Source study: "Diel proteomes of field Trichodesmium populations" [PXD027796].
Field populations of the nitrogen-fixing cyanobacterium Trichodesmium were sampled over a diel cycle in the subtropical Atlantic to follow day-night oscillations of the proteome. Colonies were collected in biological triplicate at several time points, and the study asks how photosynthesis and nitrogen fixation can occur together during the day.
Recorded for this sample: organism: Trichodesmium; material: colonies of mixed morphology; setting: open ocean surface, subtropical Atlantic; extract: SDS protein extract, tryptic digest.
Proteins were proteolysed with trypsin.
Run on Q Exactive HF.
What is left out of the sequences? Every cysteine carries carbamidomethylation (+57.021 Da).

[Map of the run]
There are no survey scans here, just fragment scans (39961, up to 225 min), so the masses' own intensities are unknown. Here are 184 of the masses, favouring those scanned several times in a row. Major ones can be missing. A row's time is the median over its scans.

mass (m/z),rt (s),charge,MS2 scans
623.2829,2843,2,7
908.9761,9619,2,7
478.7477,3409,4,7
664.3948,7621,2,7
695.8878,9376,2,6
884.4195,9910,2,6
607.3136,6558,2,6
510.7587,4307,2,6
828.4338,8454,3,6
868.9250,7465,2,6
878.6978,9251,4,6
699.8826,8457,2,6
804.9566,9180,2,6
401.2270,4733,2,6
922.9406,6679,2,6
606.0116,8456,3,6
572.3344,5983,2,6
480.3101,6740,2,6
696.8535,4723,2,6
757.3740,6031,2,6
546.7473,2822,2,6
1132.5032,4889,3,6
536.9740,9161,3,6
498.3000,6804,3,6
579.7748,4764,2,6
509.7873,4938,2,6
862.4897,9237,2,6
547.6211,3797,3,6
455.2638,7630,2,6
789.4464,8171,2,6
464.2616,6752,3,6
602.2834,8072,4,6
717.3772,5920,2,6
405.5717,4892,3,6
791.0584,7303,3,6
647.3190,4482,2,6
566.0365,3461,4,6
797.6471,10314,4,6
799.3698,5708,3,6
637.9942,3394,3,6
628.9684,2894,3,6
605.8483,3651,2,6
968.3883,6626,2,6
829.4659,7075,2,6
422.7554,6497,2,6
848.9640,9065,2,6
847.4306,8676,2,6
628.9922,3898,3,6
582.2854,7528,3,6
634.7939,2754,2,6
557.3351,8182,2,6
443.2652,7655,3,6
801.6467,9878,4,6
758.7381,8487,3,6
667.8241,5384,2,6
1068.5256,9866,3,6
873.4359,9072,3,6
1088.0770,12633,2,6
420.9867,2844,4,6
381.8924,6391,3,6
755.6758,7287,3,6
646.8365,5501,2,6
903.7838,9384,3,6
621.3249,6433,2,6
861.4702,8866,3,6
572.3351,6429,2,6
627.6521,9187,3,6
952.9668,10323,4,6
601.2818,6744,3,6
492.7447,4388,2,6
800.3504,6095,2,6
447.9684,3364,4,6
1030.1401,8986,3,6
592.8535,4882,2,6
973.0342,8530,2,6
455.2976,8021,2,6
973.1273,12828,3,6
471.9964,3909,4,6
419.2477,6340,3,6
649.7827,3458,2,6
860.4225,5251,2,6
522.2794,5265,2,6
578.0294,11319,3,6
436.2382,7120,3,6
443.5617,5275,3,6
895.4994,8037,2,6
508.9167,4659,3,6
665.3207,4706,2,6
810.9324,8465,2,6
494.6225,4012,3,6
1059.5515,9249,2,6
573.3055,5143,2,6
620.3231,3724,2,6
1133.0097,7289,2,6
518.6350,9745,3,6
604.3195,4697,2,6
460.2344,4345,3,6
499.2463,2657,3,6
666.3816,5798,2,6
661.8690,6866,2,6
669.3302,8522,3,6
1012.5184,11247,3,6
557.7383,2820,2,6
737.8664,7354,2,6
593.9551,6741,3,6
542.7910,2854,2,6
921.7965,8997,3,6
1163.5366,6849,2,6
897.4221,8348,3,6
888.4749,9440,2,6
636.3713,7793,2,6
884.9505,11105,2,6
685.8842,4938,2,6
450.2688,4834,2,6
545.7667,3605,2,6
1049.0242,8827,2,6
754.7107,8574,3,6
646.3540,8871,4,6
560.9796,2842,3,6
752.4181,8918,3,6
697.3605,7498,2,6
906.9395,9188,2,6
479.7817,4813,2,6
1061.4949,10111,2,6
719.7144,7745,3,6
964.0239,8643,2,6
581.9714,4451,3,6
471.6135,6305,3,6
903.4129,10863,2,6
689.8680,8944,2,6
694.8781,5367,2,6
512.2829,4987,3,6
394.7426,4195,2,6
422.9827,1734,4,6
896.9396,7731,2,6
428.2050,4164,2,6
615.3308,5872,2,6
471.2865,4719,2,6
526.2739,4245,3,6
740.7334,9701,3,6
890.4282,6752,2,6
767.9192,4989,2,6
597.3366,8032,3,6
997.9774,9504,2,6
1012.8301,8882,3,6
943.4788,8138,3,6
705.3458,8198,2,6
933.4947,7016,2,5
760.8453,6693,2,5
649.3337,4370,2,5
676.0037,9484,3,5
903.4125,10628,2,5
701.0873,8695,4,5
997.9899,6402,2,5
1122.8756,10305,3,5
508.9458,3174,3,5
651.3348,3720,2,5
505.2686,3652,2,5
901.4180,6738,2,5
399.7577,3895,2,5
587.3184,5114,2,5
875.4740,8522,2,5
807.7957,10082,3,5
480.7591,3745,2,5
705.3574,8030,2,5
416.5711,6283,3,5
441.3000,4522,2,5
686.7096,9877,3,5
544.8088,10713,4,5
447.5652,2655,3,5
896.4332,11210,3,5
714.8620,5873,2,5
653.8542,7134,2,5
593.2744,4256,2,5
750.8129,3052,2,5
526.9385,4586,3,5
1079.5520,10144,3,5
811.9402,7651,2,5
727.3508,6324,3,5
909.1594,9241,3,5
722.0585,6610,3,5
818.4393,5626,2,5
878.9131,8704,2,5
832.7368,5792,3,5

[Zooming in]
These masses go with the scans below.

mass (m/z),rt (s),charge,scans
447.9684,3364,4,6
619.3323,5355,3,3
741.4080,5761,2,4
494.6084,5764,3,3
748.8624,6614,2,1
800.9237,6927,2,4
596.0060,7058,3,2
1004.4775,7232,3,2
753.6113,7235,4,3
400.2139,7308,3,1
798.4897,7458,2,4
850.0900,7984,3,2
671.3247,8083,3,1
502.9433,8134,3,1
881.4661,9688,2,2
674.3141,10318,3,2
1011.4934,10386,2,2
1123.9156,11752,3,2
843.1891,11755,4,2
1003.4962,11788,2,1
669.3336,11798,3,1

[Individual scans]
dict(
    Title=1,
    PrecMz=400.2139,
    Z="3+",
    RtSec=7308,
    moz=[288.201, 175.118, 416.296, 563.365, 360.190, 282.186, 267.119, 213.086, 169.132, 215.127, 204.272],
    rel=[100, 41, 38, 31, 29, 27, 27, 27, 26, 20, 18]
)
Leading candidate: VM[Oxidation]YPEFK[Methyl]VR
Match confidence: 25%
Alternatives: VM[Oxidation]YPEFKVR[Methyl] (10%)
Assignments for the first candidate:
175.118	y(1)+
416.296	y(3)+
563.365	y(4)+
282.186	y(4)++

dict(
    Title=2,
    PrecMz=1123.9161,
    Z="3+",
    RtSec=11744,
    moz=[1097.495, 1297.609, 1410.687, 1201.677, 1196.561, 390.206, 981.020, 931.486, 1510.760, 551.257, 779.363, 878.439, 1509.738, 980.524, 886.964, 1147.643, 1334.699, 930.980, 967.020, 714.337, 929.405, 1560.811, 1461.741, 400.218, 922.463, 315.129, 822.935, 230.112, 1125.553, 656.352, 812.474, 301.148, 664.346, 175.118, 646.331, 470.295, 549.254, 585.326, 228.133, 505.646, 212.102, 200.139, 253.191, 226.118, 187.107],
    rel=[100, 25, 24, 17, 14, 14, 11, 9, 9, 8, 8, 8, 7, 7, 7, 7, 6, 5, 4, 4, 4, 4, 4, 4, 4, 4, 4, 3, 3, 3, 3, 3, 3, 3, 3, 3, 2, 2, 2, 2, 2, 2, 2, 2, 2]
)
Leading candidate: KLIDDASKYLGEQVTQAVITVPAYFNDSQR
Match confidence: 90%
Assignments:
1097.495	y(9)+
1297.609	y(11)+
1410.687	y(12)+
1196.561	y(10)+
390.206	y(3)+
981.020	b(18)++ iso1
931.486	b(17)++ iso1
1509.738	y(13)+
980.524	b(18)++
886.964	b(16)-NH3++
1147.643	b(10)+
930.980	b(17)++
929.405	y(7)+
1560.811	b(14)+
1461.741	b(13)+
400.218	int. VTQA
922.463	b(17)-NH3++
315.129	int. GEQ
822.935	b(15)-NH3++
230.112	int. TQ
656.352	b(6)+
301.148	int. TQA
175.118	y(1)+
470.295	b(4)+
549.254	y(9)++
585.326	b(5)+
228.133	int. QV
212.102	int. TQ-H2O
200.139	int. QV-CO

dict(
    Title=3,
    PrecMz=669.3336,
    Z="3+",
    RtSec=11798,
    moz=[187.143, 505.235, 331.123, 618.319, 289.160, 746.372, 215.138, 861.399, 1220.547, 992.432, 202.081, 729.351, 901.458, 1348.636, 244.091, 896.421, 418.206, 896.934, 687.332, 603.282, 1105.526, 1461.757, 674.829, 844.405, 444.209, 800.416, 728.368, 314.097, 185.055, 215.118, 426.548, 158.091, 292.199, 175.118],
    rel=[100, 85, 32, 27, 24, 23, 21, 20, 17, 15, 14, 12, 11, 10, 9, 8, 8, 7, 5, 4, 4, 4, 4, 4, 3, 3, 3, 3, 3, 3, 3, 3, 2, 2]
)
Leading candidate: NLSTEIKDIMDQISEGGR
Match confidence: 95%
Assignments:
505.235	y(5)+
331.123	int. SEGG
618.319	y(6)+
289.160	y(3)+
746.372	y(7)+
861.399	y(8)+
1220.547	y(11)+
992.432	y(9)+
729.351	y(7)-NH3+
901.458	b(8)+
1348.636	y(12)+
244.091	int. DQ
418.206	y(4)+
1105.526	y(10)+
1461.757	y(13)+
674.829	y(12)++
444.209	int. DQIS
728.368	y(7)-H2O+
215.118	y(2)-NH3+
158.091	y(1)-NH3+
175.118	y(1)+

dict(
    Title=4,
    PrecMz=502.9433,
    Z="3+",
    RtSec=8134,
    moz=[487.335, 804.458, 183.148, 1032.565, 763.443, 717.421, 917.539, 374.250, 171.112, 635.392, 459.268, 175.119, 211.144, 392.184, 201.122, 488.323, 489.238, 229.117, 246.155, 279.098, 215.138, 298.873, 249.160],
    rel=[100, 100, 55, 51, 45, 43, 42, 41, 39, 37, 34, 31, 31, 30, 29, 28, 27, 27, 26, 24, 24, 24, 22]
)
Leading candidate: TPLYDLSTELKAR
Match confidence: 98%
Assignments:
487.335	y(4)+
804.458	y(7)+
183.148	int. PL-CO
1032.565	y(9)+
717.421	y(6)+
917.539	y(8)+
374.250	y(3)+
171.112	a(2)+
459.268	y(8)++
175.119	y(1)+
211.144	int. PL
392.184	int. LYD
201.122	int. LS
229.117	int. DL
246.155	y(2)+
279.098	int. YD

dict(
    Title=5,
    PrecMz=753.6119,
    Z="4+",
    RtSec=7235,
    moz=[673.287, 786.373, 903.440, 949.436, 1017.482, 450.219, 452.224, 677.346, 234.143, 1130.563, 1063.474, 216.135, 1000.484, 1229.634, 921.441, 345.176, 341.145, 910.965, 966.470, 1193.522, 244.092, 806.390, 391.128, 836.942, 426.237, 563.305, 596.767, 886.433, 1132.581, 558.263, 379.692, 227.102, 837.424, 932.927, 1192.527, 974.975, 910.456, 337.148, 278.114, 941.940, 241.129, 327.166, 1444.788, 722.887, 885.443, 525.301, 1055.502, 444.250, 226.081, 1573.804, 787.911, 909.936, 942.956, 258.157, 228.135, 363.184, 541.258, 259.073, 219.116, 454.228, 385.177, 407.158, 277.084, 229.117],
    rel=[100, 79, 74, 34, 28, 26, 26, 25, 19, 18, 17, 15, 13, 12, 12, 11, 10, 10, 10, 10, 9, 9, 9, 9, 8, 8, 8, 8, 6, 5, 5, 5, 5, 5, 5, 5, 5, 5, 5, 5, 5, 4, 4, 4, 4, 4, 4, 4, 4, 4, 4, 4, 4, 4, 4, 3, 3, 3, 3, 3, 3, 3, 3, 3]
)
Leading candidate: TREGNDLYNEMIESKVINPENLSESK picked at isotope +2
Match confidence: 85%
Assignments:
673.287	b(6)+
786.373	b(7)+
903.440	y(8)+
949.436	b(8)+
1017.482	y(9)+
450.219	y(4)+
452.224	y(8)++
677.346	y(6)+
234.143	y(2)+
1130.563	y(10)+
1063.474	b(9)+
216.135	y(2)-H2O+
1229.634	y(11)+
921.441	a(8)+
345.176	y(3)-H2O+
341.145	int. NPE
1193.522	b(10)+ iso1
244.092	int. NE
806.390	y(7)+
563.305	y(5)+
596.767	b(10)++
558.263	b(5)+
227.102	int. PE
1192.527	b(10)+
337.148	b(6)++
278.114	int. YN
241.129	b(2)-NH3+
722.887	y(13)++
885.443	y(8)-H2O+
226.081	int. NE-H2O
1573.804	y(14)+
258.157	b(2)+
228.135	int. IN
363.184	y(3)+
541.258	int. PENLS
454.228	int. INPE
385.177	b(7)-NH3++
407.158	int. YNE
229.117	int. DL

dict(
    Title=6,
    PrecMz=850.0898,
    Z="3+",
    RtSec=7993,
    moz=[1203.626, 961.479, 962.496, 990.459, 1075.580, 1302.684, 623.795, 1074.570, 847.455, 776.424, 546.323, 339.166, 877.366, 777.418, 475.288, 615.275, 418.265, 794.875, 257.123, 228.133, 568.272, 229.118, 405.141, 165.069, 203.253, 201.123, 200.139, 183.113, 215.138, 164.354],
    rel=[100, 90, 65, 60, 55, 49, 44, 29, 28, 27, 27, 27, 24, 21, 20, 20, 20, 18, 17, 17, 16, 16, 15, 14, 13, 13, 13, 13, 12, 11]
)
Leading candidate: M[Oxidation]Q[Deamidated]QKQDTIQQVEINATEAGSLAK
Match confidence: 55%
Alternatives: M[Oxidation]QQ[Deamidated]KQDTIQQVEINATEAGSLAK (35%); M[Oxidation]QQKQ[Deamidated]DTIQQVEINATEAGSLAK (5%)
Assignments for the first candidate:
1203.626	y(12)+
961.479	y(10)+
990.459	b(8)+
1302.684	y(13)+
623.795	b(10)++
1074.570	y(11)+
847.455	y(9)+
776.424	y(8)+
546.323	y(6)+
877.366	b(7)+
475.288	y(5)+
615.275	b(10)-NH3++
418.265	y(4)+
257.123	int. QQ
228.133	int. QV
229.118	int. VE
405.141	b(3)+
201.123	y(2)-NH3+
200.139	y(2)-H2O+
215.138	int. TI

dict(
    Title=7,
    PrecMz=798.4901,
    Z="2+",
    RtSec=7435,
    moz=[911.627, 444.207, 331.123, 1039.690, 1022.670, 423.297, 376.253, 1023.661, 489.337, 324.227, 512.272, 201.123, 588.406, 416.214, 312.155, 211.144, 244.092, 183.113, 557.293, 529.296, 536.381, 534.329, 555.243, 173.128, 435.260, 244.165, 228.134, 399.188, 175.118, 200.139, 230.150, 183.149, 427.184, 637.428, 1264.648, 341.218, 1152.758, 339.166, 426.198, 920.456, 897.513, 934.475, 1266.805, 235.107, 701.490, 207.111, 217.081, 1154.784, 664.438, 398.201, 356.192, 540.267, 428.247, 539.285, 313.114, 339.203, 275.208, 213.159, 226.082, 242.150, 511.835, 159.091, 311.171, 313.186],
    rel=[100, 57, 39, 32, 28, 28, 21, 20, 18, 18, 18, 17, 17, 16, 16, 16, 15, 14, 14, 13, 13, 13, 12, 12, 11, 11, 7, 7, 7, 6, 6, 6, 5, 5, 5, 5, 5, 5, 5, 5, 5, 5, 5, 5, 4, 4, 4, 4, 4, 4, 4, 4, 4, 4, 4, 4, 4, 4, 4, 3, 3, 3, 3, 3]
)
Leading candidate: none found

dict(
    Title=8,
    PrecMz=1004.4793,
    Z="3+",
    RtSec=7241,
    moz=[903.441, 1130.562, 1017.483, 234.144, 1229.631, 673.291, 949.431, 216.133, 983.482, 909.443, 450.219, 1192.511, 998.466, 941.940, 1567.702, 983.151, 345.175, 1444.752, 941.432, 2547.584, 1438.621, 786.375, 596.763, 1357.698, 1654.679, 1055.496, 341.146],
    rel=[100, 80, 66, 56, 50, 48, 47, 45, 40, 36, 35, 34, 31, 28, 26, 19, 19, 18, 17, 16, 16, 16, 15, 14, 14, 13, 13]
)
Leading candidate: TREGNDLYNEMIESKVINPENLSESK picked at isotope +2
Match confidence: 85%
Assignments:
903.441	y(8)+
1130.562	y(10)+
1017.483	y(9)+
234.144	y(2)+
1229.631	y(11)+
673.291	b(6)+
949.431	b(8)+
216.133	y(2)-H2O+
450.219	y(4)+
1192.511	b(10)+
345.175	y(3)-H2O+
1444.752	y(13)+
786.375	b(7)+
596.763	b(10)++
341.146	int. NPE

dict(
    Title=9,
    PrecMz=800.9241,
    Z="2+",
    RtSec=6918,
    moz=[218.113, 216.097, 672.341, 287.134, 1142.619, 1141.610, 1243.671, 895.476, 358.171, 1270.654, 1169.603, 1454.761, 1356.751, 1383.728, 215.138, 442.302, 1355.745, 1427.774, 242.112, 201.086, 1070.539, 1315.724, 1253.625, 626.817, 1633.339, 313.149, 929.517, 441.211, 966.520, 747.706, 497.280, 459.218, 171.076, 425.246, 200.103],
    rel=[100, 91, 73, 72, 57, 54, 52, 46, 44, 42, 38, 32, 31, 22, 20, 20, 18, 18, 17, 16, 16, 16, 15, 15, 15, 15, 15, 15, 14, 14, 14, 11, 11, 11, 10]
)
Leading candidate: SGAAATGRPPGFVALTQ
Match confidence: 99%
Assignments:
216.097	b(3)+
672.341	b(8)+
287.134	b(4)+
1142.619	y(11)+
1141.610	a(13)+
1243.671	y(12)+
358.171	b(5)+
1169.603	b(13)+
1454.761	b(16)+
215.138	int. LT
1070.539	b(12)+
441.211	b(6)-H2O+
459.218	b(6)+
200.103	int. GAA

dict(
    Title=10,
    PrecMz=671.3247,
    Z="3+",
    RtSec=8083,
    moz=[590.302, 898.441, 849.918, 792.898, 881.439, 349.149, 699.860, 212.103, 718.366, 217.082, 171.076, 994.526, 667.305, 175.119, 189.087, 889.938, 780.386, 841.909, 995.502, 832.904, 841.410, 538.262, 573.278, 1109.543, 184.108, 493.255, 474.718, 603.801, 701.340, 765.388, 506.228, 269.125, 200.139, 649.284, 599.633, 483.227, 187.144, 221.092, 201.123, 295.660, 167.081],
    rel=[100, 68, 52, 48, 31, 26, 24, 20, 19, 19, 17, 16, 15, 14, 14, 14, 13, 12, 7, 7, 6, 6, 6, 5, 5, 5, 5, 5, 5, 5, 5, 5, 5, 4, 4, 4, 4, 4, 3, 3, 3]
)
Leading candidate: TDPNGEYRFTLQPGNFR
Match confidence: 99%
Assignments:
590.302	y(5)+
898.441	y(15)++
849.918	y(14)++
792.898	y(13)++
699.860	y(11)++
212.103	int. PN
718.366	y(6)+
217.082	b(2)+
175.119	y(1)+
189.087	a(2)+
889.938	y(15)-NH3++
841.410	y(14)-NH3++
573.278	y(5)-NH3+
184.108	int. PN-CO
493.255	y(4)+
701.340	y(6)-NH3+
269.125	int. PNG
295.660	y(5)++

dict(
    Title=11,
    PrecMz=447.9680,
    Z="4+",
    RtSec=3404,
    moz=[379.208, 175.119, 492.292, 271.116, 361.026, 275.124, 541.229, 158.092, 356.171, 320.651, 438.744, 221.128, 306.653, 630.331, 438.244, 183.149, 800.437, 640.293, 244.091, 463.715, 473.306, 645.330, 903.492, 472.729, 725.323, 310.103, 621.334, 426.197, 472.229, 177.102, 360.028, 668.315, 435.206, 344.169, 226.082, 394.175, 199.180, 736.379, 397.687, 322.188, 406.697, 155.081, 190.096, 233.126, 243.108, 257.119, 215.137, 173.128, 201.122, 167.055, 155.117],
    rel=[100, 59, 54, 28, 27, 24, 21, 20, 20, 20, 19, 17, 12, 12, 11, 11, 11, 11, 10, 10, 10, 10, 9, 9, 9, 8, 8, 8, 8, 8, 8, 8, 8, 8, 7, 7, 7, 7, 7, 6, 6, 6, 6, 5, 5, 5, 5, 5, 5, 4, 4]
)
Leading candidate: HHHEVATGGQNELGFR
Match confidence: 99%
Assignments:
379.208	y(3)+
175.119	y(1)+
492.292	y(4)+
271.116	b(4)++
275.124	b(2)+
541.229	b(4)+
158.092	y(1)-NH3+
356.171	b(6)++
320.651	b(5)++
640.293	b(5)+
244.091	int. NE
463.715	b(9)++
725.323	b(14)-H2O++
621.334	y(5)+
426.197	b(8)-H2O++
435.206	b(8)++
226.082	int. NE-H2O
394.175	b(3)-H2O+
397.687	b(7)-H2O++
322.188	y(2)+
406.697	b(7)++
243.108	int. QN

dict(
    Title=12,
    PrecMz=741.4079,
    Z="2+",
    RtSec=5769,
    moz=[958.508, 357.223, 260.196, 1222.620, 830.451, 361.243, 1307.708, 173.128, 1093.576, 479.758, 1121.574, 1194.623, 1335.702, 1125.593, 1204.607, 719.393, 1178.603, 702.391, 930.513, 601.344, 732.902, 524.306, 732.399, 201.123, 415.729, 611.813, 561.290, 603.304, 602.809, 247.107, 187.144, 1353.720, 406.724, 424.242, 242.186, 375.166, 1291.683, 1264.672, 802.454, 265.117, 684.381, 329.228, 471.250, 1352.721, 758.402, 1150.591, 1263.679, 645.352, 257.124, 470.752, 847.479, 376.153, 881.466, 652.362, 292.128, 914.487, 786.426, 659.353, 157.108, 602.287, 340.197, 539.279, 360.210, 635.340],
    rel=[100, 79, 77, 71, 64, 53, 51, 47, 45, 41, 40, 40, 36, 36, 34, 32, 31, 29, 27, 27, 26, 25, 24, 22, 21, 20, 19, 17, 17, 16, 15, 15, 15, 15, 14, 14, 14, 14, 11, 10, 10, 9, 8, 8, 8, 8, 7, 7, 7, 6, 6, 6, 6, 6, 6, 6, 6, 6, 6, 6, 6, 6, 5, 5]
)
Leading candidate: TVRPFTQQYTLK
Match confidence: 99%
Assignments:
958.508	b(8)+
357.223	b(3)+
260.196	y(2)+
1222.620	b(10)+
830.451	b(7)+
361.243	y(3)+
1307.708	a(11)+
173.128	a(2)+
1093.576	a(9)+
479.758	b(8)++
1121.574	b(9)+
1194.623	a(10)+
1335.702	b(11)+
1125.593	y(9)+
1204.607	b(10)-H2O+
702.391	b(6)+
930.513	a(8)+
601.344	b(5)+
732.902	precursor-H2O++ iso1
524.306	y(4)+
732.399	precursor-H2O++
201.123	b(2)+
415.729	b(7)++
611.813	b(10)++
561.290	b(9)++
603.304	b(10)-NH3++
602.809	b(10)-H2O++
247.107	int. YT-H2O
406.724	b(7)-H2O++
242.186	y(2)-H2O+
1264.672	y(10)-NH3+
802.454	a(7)+
265.117	int. YT
684.381	b(6)-H2O+
329.228	a(3)+
1263.679	y(10)-H2O+
257.124	int. QQ
470.752	b(8)-H2O++
881.466	y(7)+
652.362	y(5)+
292.128	int. QY
659.353	b(11)-H2O++
602.287	int. PFTQQ
340.197	b(3)-NH3+
635.340	y(5)-NH3+

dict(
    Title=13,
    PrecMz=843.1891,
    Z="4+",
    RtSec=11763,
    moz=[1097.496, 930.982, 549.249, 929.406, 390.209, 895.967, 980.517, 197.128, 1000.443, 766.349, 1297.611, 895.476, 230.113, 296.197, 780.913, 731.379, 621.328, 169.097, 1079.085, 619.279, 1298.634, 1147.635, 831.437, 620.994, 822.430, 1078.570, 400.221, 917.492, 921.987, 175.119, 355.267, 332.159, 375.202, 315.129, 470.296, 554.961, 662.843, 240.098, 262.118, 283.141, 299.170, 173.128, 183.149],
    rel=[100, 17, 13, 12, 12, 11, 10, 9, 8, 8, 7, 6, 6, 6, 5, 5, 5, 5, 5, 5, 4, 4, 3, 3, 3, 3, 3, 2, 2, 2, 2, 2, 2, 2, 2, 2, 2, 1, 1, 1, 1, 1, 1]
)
Same neutral mass as scan 2, in a different charge state and at about the same time. Recurring here: that scan's b(17)++, b(18)++, y(1)+, y(3)+, y(7)+, y(9)+, y(9)++ and y(11)+.
Leading candidate: KLIDDASKYLGEQVTQAVITVPAYFNDSQR
Match confidence: 99%
Assignments:
1097.496	y(9)+
930.982	b(17)++
549.249	y(9)++
929.406	y(7)+
390.209	y(3)+
980.517	b(18)++
197.128	int. VP
1000.443	y(8)+
766.349	y(6)+
1297.611	y(11)+
895.476	b(16)++
230.113	int. TQ
780.913	b(14)++
731.379	b(13)++
621.328	b(17)+++ iso1
169.097	int. PA
1079.085	b(20)-NH3++
619.279	y(5)+
1147.635	b(10)+
831.437	b(15)++
620.994	b(17)+++
822.430	b(15)-H2O++
1078.570	b(20)-H2O++
921.987	b(17)-H2O++
175.119	y(1)+
355.267	b(3)+
332.159	int. PAY
315.129	int. GEQ
470.296	b(4)+
262.118	int. FN
299.170	int. QAV

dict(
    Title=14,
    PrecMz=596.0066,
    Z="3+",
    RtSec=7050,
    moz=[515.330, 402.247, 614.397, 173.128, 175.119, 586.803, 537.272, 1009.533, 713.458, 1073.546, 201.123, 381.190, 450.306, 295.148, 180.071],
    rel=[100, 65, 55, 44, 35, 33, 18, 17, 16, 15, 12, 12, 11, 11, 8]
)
Leading candidate: KM[Oxidation]NRLEVGEVVIGAVR
Match confidence: 90%
Assignments:
515.330	y(5)+
402.247	y(4)+
614.397	y(6)+
175.119	y(1)+
586.803	b(10)++
537.272	b(9)++
713.458	y(7)+
1073.546	b(9)+

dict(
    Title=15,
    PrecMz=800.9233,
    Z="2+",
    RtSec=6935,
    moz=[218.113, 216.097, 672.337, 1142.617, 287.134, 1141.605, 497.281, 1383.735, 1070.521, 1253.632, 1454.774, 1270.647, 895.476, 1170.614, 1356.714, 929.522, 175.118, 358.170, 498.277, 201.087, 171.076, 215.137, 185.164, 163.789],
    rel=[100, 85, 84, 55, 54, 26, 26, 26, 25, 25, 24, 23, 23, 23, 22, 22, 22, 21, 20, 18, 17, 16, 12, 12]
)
Same precursor as scan 9 and at about the same time. Recurring here: that scan's b(3)+, b(4)+, b(5)+, b(8)+, b(12)+, b(16)+ and y(11)+.
Leading candidate: SGAAATGRPPGFVALTQ
Match confidence: 90%
Assignments:
216.097	b(3)+
672.337	b(8)+
1142.617	y(11)+
287.134	b(4)+
1070.521	b(12)+
1454.774	b(16)+
929.522	y(9)+
358.170	b(5)+
215.137	int. LT

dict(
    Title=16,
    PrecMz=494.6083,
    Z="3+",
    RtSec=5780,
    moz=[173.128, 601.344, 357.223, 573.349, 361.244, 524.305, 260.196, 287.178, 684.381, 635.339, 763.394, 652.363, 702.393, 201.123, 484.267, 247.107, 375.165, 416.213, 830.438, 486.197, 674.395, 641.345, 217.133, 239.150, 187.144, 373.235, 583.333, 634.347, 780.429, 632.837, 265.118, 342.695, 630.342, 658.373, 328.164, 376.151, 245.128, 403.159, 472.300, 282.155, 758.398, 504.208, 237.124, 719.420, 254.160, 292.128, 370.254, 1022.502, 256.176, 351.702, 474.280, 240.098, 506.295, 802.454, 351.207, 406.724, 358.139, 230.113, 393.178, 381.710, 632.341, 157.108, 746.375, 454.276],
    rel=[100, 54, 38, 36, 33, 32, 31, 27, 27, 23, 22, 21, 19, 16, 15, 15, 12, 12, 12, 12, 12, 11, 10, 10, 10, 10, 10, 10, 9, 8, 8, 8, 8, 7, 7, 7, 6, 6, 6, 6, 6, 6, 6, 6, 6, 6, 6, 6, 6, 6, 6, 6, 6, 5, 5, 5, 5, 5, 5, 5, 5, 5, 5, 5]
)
Same neutral mass as scan 12, at another charge and at about the same time. Recurring here: that scan's b(2)+, b(3)+, b(5)+, b(6)+, y(2)+, y(3)+, y(4)+ and y(5)+.
Leading candidate: TVRPFTQQYTLK
Match confidence: 99%
Assignments:
173.128	a(2)+
601.344	b(5)+
357.223	b(3)+
573.349	a(5)+
361.244	y(3)+
524.305	y(4)+
260.196	y(2)+
684.381	b(6)-H2O+
635.339	y(5)-NH3+
763.394	y(6)-NH3+
652.363	y(5)+
702.393	b(6)+
201.123	b(2)+
247.107	int. YT-H2O
375.165	int. QYT-H2O
674.395	a(6)+
641.345	y(10)++
217.133	int. PF-CO
583.333	b(5)-H2O+
634.347	y(5)-H2O+
780.429	y(6)+
632.837	y(10)-NH3++
265.118	int. YT
342.695	b(6)-H2O++
245.128	int. PF
237.124	int. YT-CO
254.160	int. RP
292.128	int. QY
256.176	int. VR
351.702	b(6)++
506.295	y(4)-H2O+
406.724	b(7)-H2O++
230.113	int. TQ
393.178	int. QYT
381.710	y(6)-H2O++
632.341	y(10)-H2O++
454.276	b(4)+

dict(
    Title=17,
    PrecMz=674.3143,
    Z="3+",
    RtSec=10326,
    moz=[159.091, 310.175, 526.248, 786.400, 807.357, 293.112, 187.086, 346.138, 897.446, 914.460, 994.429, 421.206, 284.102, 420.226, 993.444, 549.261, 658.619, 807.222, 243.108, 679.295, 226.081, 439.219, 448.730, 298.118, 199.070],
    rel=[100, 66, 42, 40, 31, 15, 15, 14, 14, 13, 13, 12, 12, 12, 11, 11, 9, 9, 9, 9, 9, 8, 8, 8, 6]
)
Leading candidate: GAKYEEEWNQLFSEYK
Match confidence: 99%
Assignments:
159.091	imm. W
310.175	y(2)+
526.248	y(4)+
786.400	y(6)+
807.357	b(7)+
293.112	int. YE
897.446	y(7)-NH3+
914.460	y(7)+
421.206	y(3)-H2O+
420.226	b(4)+
993.444	b(8)+
549.261	b(5)+
243.108	int. NQ
439.219	y(3)+
448.730	y(7)-H2O++

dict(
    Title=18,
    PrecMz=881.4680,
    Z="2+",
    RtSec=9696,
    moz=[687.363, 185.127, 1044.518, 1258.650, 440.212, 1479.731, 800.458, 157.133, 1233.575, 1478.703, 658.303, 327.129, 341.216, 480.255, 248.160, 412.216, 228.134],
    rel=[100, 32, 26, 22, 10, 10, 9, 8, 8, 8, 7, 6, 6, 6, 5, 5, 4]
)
Leading candidate: LAVGYTLDEIPNDITK
Match confidence: 90%
Assignments:
687.363	y(6)+
185.127	b(2)+
1044.518	y(9)+
1258.650	y(11)+
440.212	int. IPND
800.458	y(7)+
157.133	a(2)+
327.129	int. PND
341.216	b(4)+
248.160	y(2)+
228.134	int. AVG

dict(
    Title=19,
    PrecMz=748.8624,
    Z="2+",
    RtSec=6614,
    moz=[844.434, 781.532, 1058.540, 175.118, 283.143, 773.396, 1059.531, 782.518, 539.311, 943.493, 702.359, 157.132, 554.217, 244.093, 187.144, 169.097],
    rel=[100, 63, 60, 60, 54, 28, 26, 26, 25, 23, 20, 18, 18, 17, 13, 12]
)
Leading candidate: FYQDVAAYGHLGR
Match confidence: 90%
Assignments:
844.434	y(8)+
1058.540	y(10)+
175.118	y(1)+
283.143	a(2)+
773.396	y(7)+
539.311	y(5)+
943.493	y(9)+
702.359	y(6)+
554.217	b(4)+

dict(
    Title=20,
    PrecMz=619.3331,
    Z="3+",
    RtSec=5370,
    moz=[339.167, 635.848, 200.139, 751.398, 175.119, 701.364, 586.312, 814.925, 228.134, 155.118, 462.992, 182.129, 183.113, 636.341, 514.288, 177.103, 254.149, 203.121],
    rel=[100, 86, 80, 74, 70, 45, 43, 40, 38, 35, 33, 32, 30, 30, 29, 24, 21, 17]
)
Leading candidate: QVQVMVSGPGAGRETAIR
Match confidence: 90%
Assignments:
339.167	b(3)-NH3+
635.848	y(13)++
200.139	a(2)+
175.119	y(1)+
701.364	y(14)++
586.312	b(5)+
814.925	y(16)++
228.134	b(2)+
514.288	y(10)++

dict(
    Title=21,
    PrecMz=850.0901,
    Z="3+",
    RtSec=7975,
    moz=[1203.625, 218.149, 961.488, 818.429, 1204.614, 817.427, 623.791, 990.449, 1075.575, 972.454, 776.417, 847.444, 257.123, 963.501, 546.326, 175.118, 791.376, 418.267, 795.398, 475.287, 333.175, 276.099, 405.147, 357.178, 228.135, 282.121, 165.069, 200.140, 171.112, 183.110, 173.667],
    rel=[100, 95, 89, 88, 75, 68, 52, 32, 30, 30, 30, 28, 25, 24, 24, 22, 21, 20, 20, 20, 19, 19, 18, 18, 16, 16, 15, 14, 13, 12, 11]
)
Leading candidate: M[Oxidation]QQ[Deamidated]KQDTIQQVEINATEAGSLAK
Match confidence: 70%
Alternatives: M[Oxidation]QQKQ[Deamidated]DTIQQVEINATEAGSLAK (15%); M[Oxidation]Q[Deamidated]QKQDTIQQVEINATEAGSLAK (10%)
Assignments for the first candidate:
1203.625	y(12)+
218.149	y(2)+
961.488	y(10)+
623.791	b(10)++
990.449	b(8)+
972.454	b(8)-H2O+
776.417	y(8)+
847.444	y(9)+
257.123	int. QQ
546.326	y(6)+
418.267	y(4)+
475.287	y(5)+
276.099	b(2)+
405.147	b(3)+
357.178	int. QVE
228.135	int. QV
200.140	y(2)-H2O+

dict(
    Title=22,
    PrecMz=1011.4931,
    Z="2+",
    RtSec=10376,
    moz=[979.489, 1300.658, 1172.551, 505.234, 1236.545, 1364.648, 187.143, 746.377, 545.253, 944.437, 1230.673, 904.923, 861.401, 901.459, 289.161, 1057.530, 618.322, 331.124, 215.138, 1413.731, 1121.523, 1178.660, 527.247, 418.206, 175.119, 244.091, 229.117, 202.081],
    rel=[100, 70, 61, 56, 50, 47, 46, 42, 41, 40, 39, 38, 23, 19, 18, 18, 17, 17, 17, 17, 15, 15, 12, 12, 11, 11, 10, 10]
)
Relative to scan 3, this peptide measures about 15.99 Da heavier. Recurring here: scan 3's b(8)+, y(1)+, y(3)+, y(4)+, y(5)+, y(6)+, y(7)+ and y(8)+. Moved by the same mass: that scan's y(10)+ to 1121.523, y(11)+ to 1236.545, y(12)+ to 1364.648.
Leading candidate: NLSTEIKDIM[Oxidation]DQISEGGR
Match confidence: 99%
Assignments:
979.489	precursor-CH4SO++
1172.551	y(11)-CH4SO+
505.234	y(5)+
1236.545	y(11)+
1364.648	y(12)+
746.377	y(7)+
545.253	b(5)+
944.437	y(9)-CH4SO+
861.401	y(8)+
901.459	b(8)+
289.161	y(3)+
1057.530	y(10)-CH4SO+
618.322	y(6)+
331.124	int. SEGG
1413.731	y(13)-CH4SO+
1121.523	y(10)+
527.247	b(5)-H2O+
418.206	y(4)+
175.119	y(1)+
244.091	int. DQ
229.117	int. DI

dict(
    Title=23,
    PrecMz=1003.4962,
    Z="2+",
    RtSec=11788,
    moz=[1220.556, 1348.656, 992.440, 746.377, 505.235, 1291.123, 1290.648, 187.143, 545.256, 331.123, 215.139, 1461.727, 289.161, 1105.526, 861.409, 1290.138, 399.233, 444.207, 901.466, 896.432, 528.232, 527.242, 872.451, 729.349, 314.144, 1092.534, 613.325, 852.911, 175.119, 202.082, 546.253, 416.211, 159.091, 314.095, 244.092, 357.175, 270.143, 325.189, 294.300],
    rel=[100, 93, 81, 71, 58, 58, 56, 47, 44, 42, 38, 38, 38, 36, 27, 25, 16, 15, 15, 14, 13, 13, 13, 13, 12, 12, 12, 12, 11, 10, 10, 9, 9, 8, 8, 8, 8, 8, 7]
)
Same neutral mass as scan 3, in a different charge state and at about the same time. Recurring here: scan 3's y(5)+, y(7)+, y(8)+, y(9)+, y(10)+, y(11)+, y(12)+ and y(13)+.
Leading candidate: NLSTEIKDIMDQISEGGR
Match confidence: 99%
Assignments:
1220.556	y(11)+
1348.656	y(12)+
992.440	y(9)+
746.377	y(7)+
505.235	y(5)+
545.256	b(5)+
331.123	int. SEGG
1461.727	y(13)+
289.161	y(3)+
1105.526	y(10)+
861.409	y(8)+
444.207	int. DQIS
901.466	b(8)+
528.232	b(5)-NH3+
527.242	b(5)-H2O+
729.349	y(7)-NH3+
175.119	y(1)+
416.211	b(4)+
244.092	int. DQ
357.175	int. DQI

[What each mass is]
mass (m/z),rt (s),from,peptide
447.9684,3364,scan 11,HHHEVATGGQNELGFR
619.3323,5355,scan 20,QVQVMVSGPGAGRETAIR
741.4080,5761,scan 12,TVRPFTQQYTLK
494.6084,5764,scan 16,TVRPFTQQYTLK
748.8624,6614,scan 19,FYQDVAAYGHLGR
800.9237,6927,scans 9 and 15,SGAAATGRPPGFVALTQ
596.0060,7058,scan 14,KM[Oxidation]NRLEVGEVVIGAVR
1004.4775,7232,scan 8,TREGNDLYNEMIESKVINPENLSESK picked at isotope +2
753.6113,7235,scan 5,TREGNDLYNEMIESKVINPENLSESK picked at isotope +2
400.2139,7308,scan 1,VM[Oxidation]YPEFK[Methyl]VR (only a guess)
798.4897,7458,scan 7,no label
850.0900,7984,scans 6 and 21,M[Oxidation]QQ[Deamidated]KQDTIQQVEINATEAGSLAK (site uncertain)
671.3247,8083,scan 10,TDPNGEYRFTLQPGNFR
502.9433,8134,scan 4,TPLYDLSTELKAR
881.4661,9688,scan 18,LAVGYTLDEIPNDITK
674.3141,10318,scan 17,GAKYEEEWNQLFSEYK
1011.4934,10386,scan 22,NLSTEIKDIM[Oxidation]DQISEGGR
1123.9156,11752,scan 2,KLIDDASKYLGEQVTQAVITVPAYFNDSQR
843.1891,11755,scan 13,KLIDDASKYLGEQVTQAVITVPAYFNDSQR
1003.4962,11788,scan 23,NLSTEIKDIMDQISEGGR
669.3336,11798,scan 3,NLSTEIKDIMDQISEGGR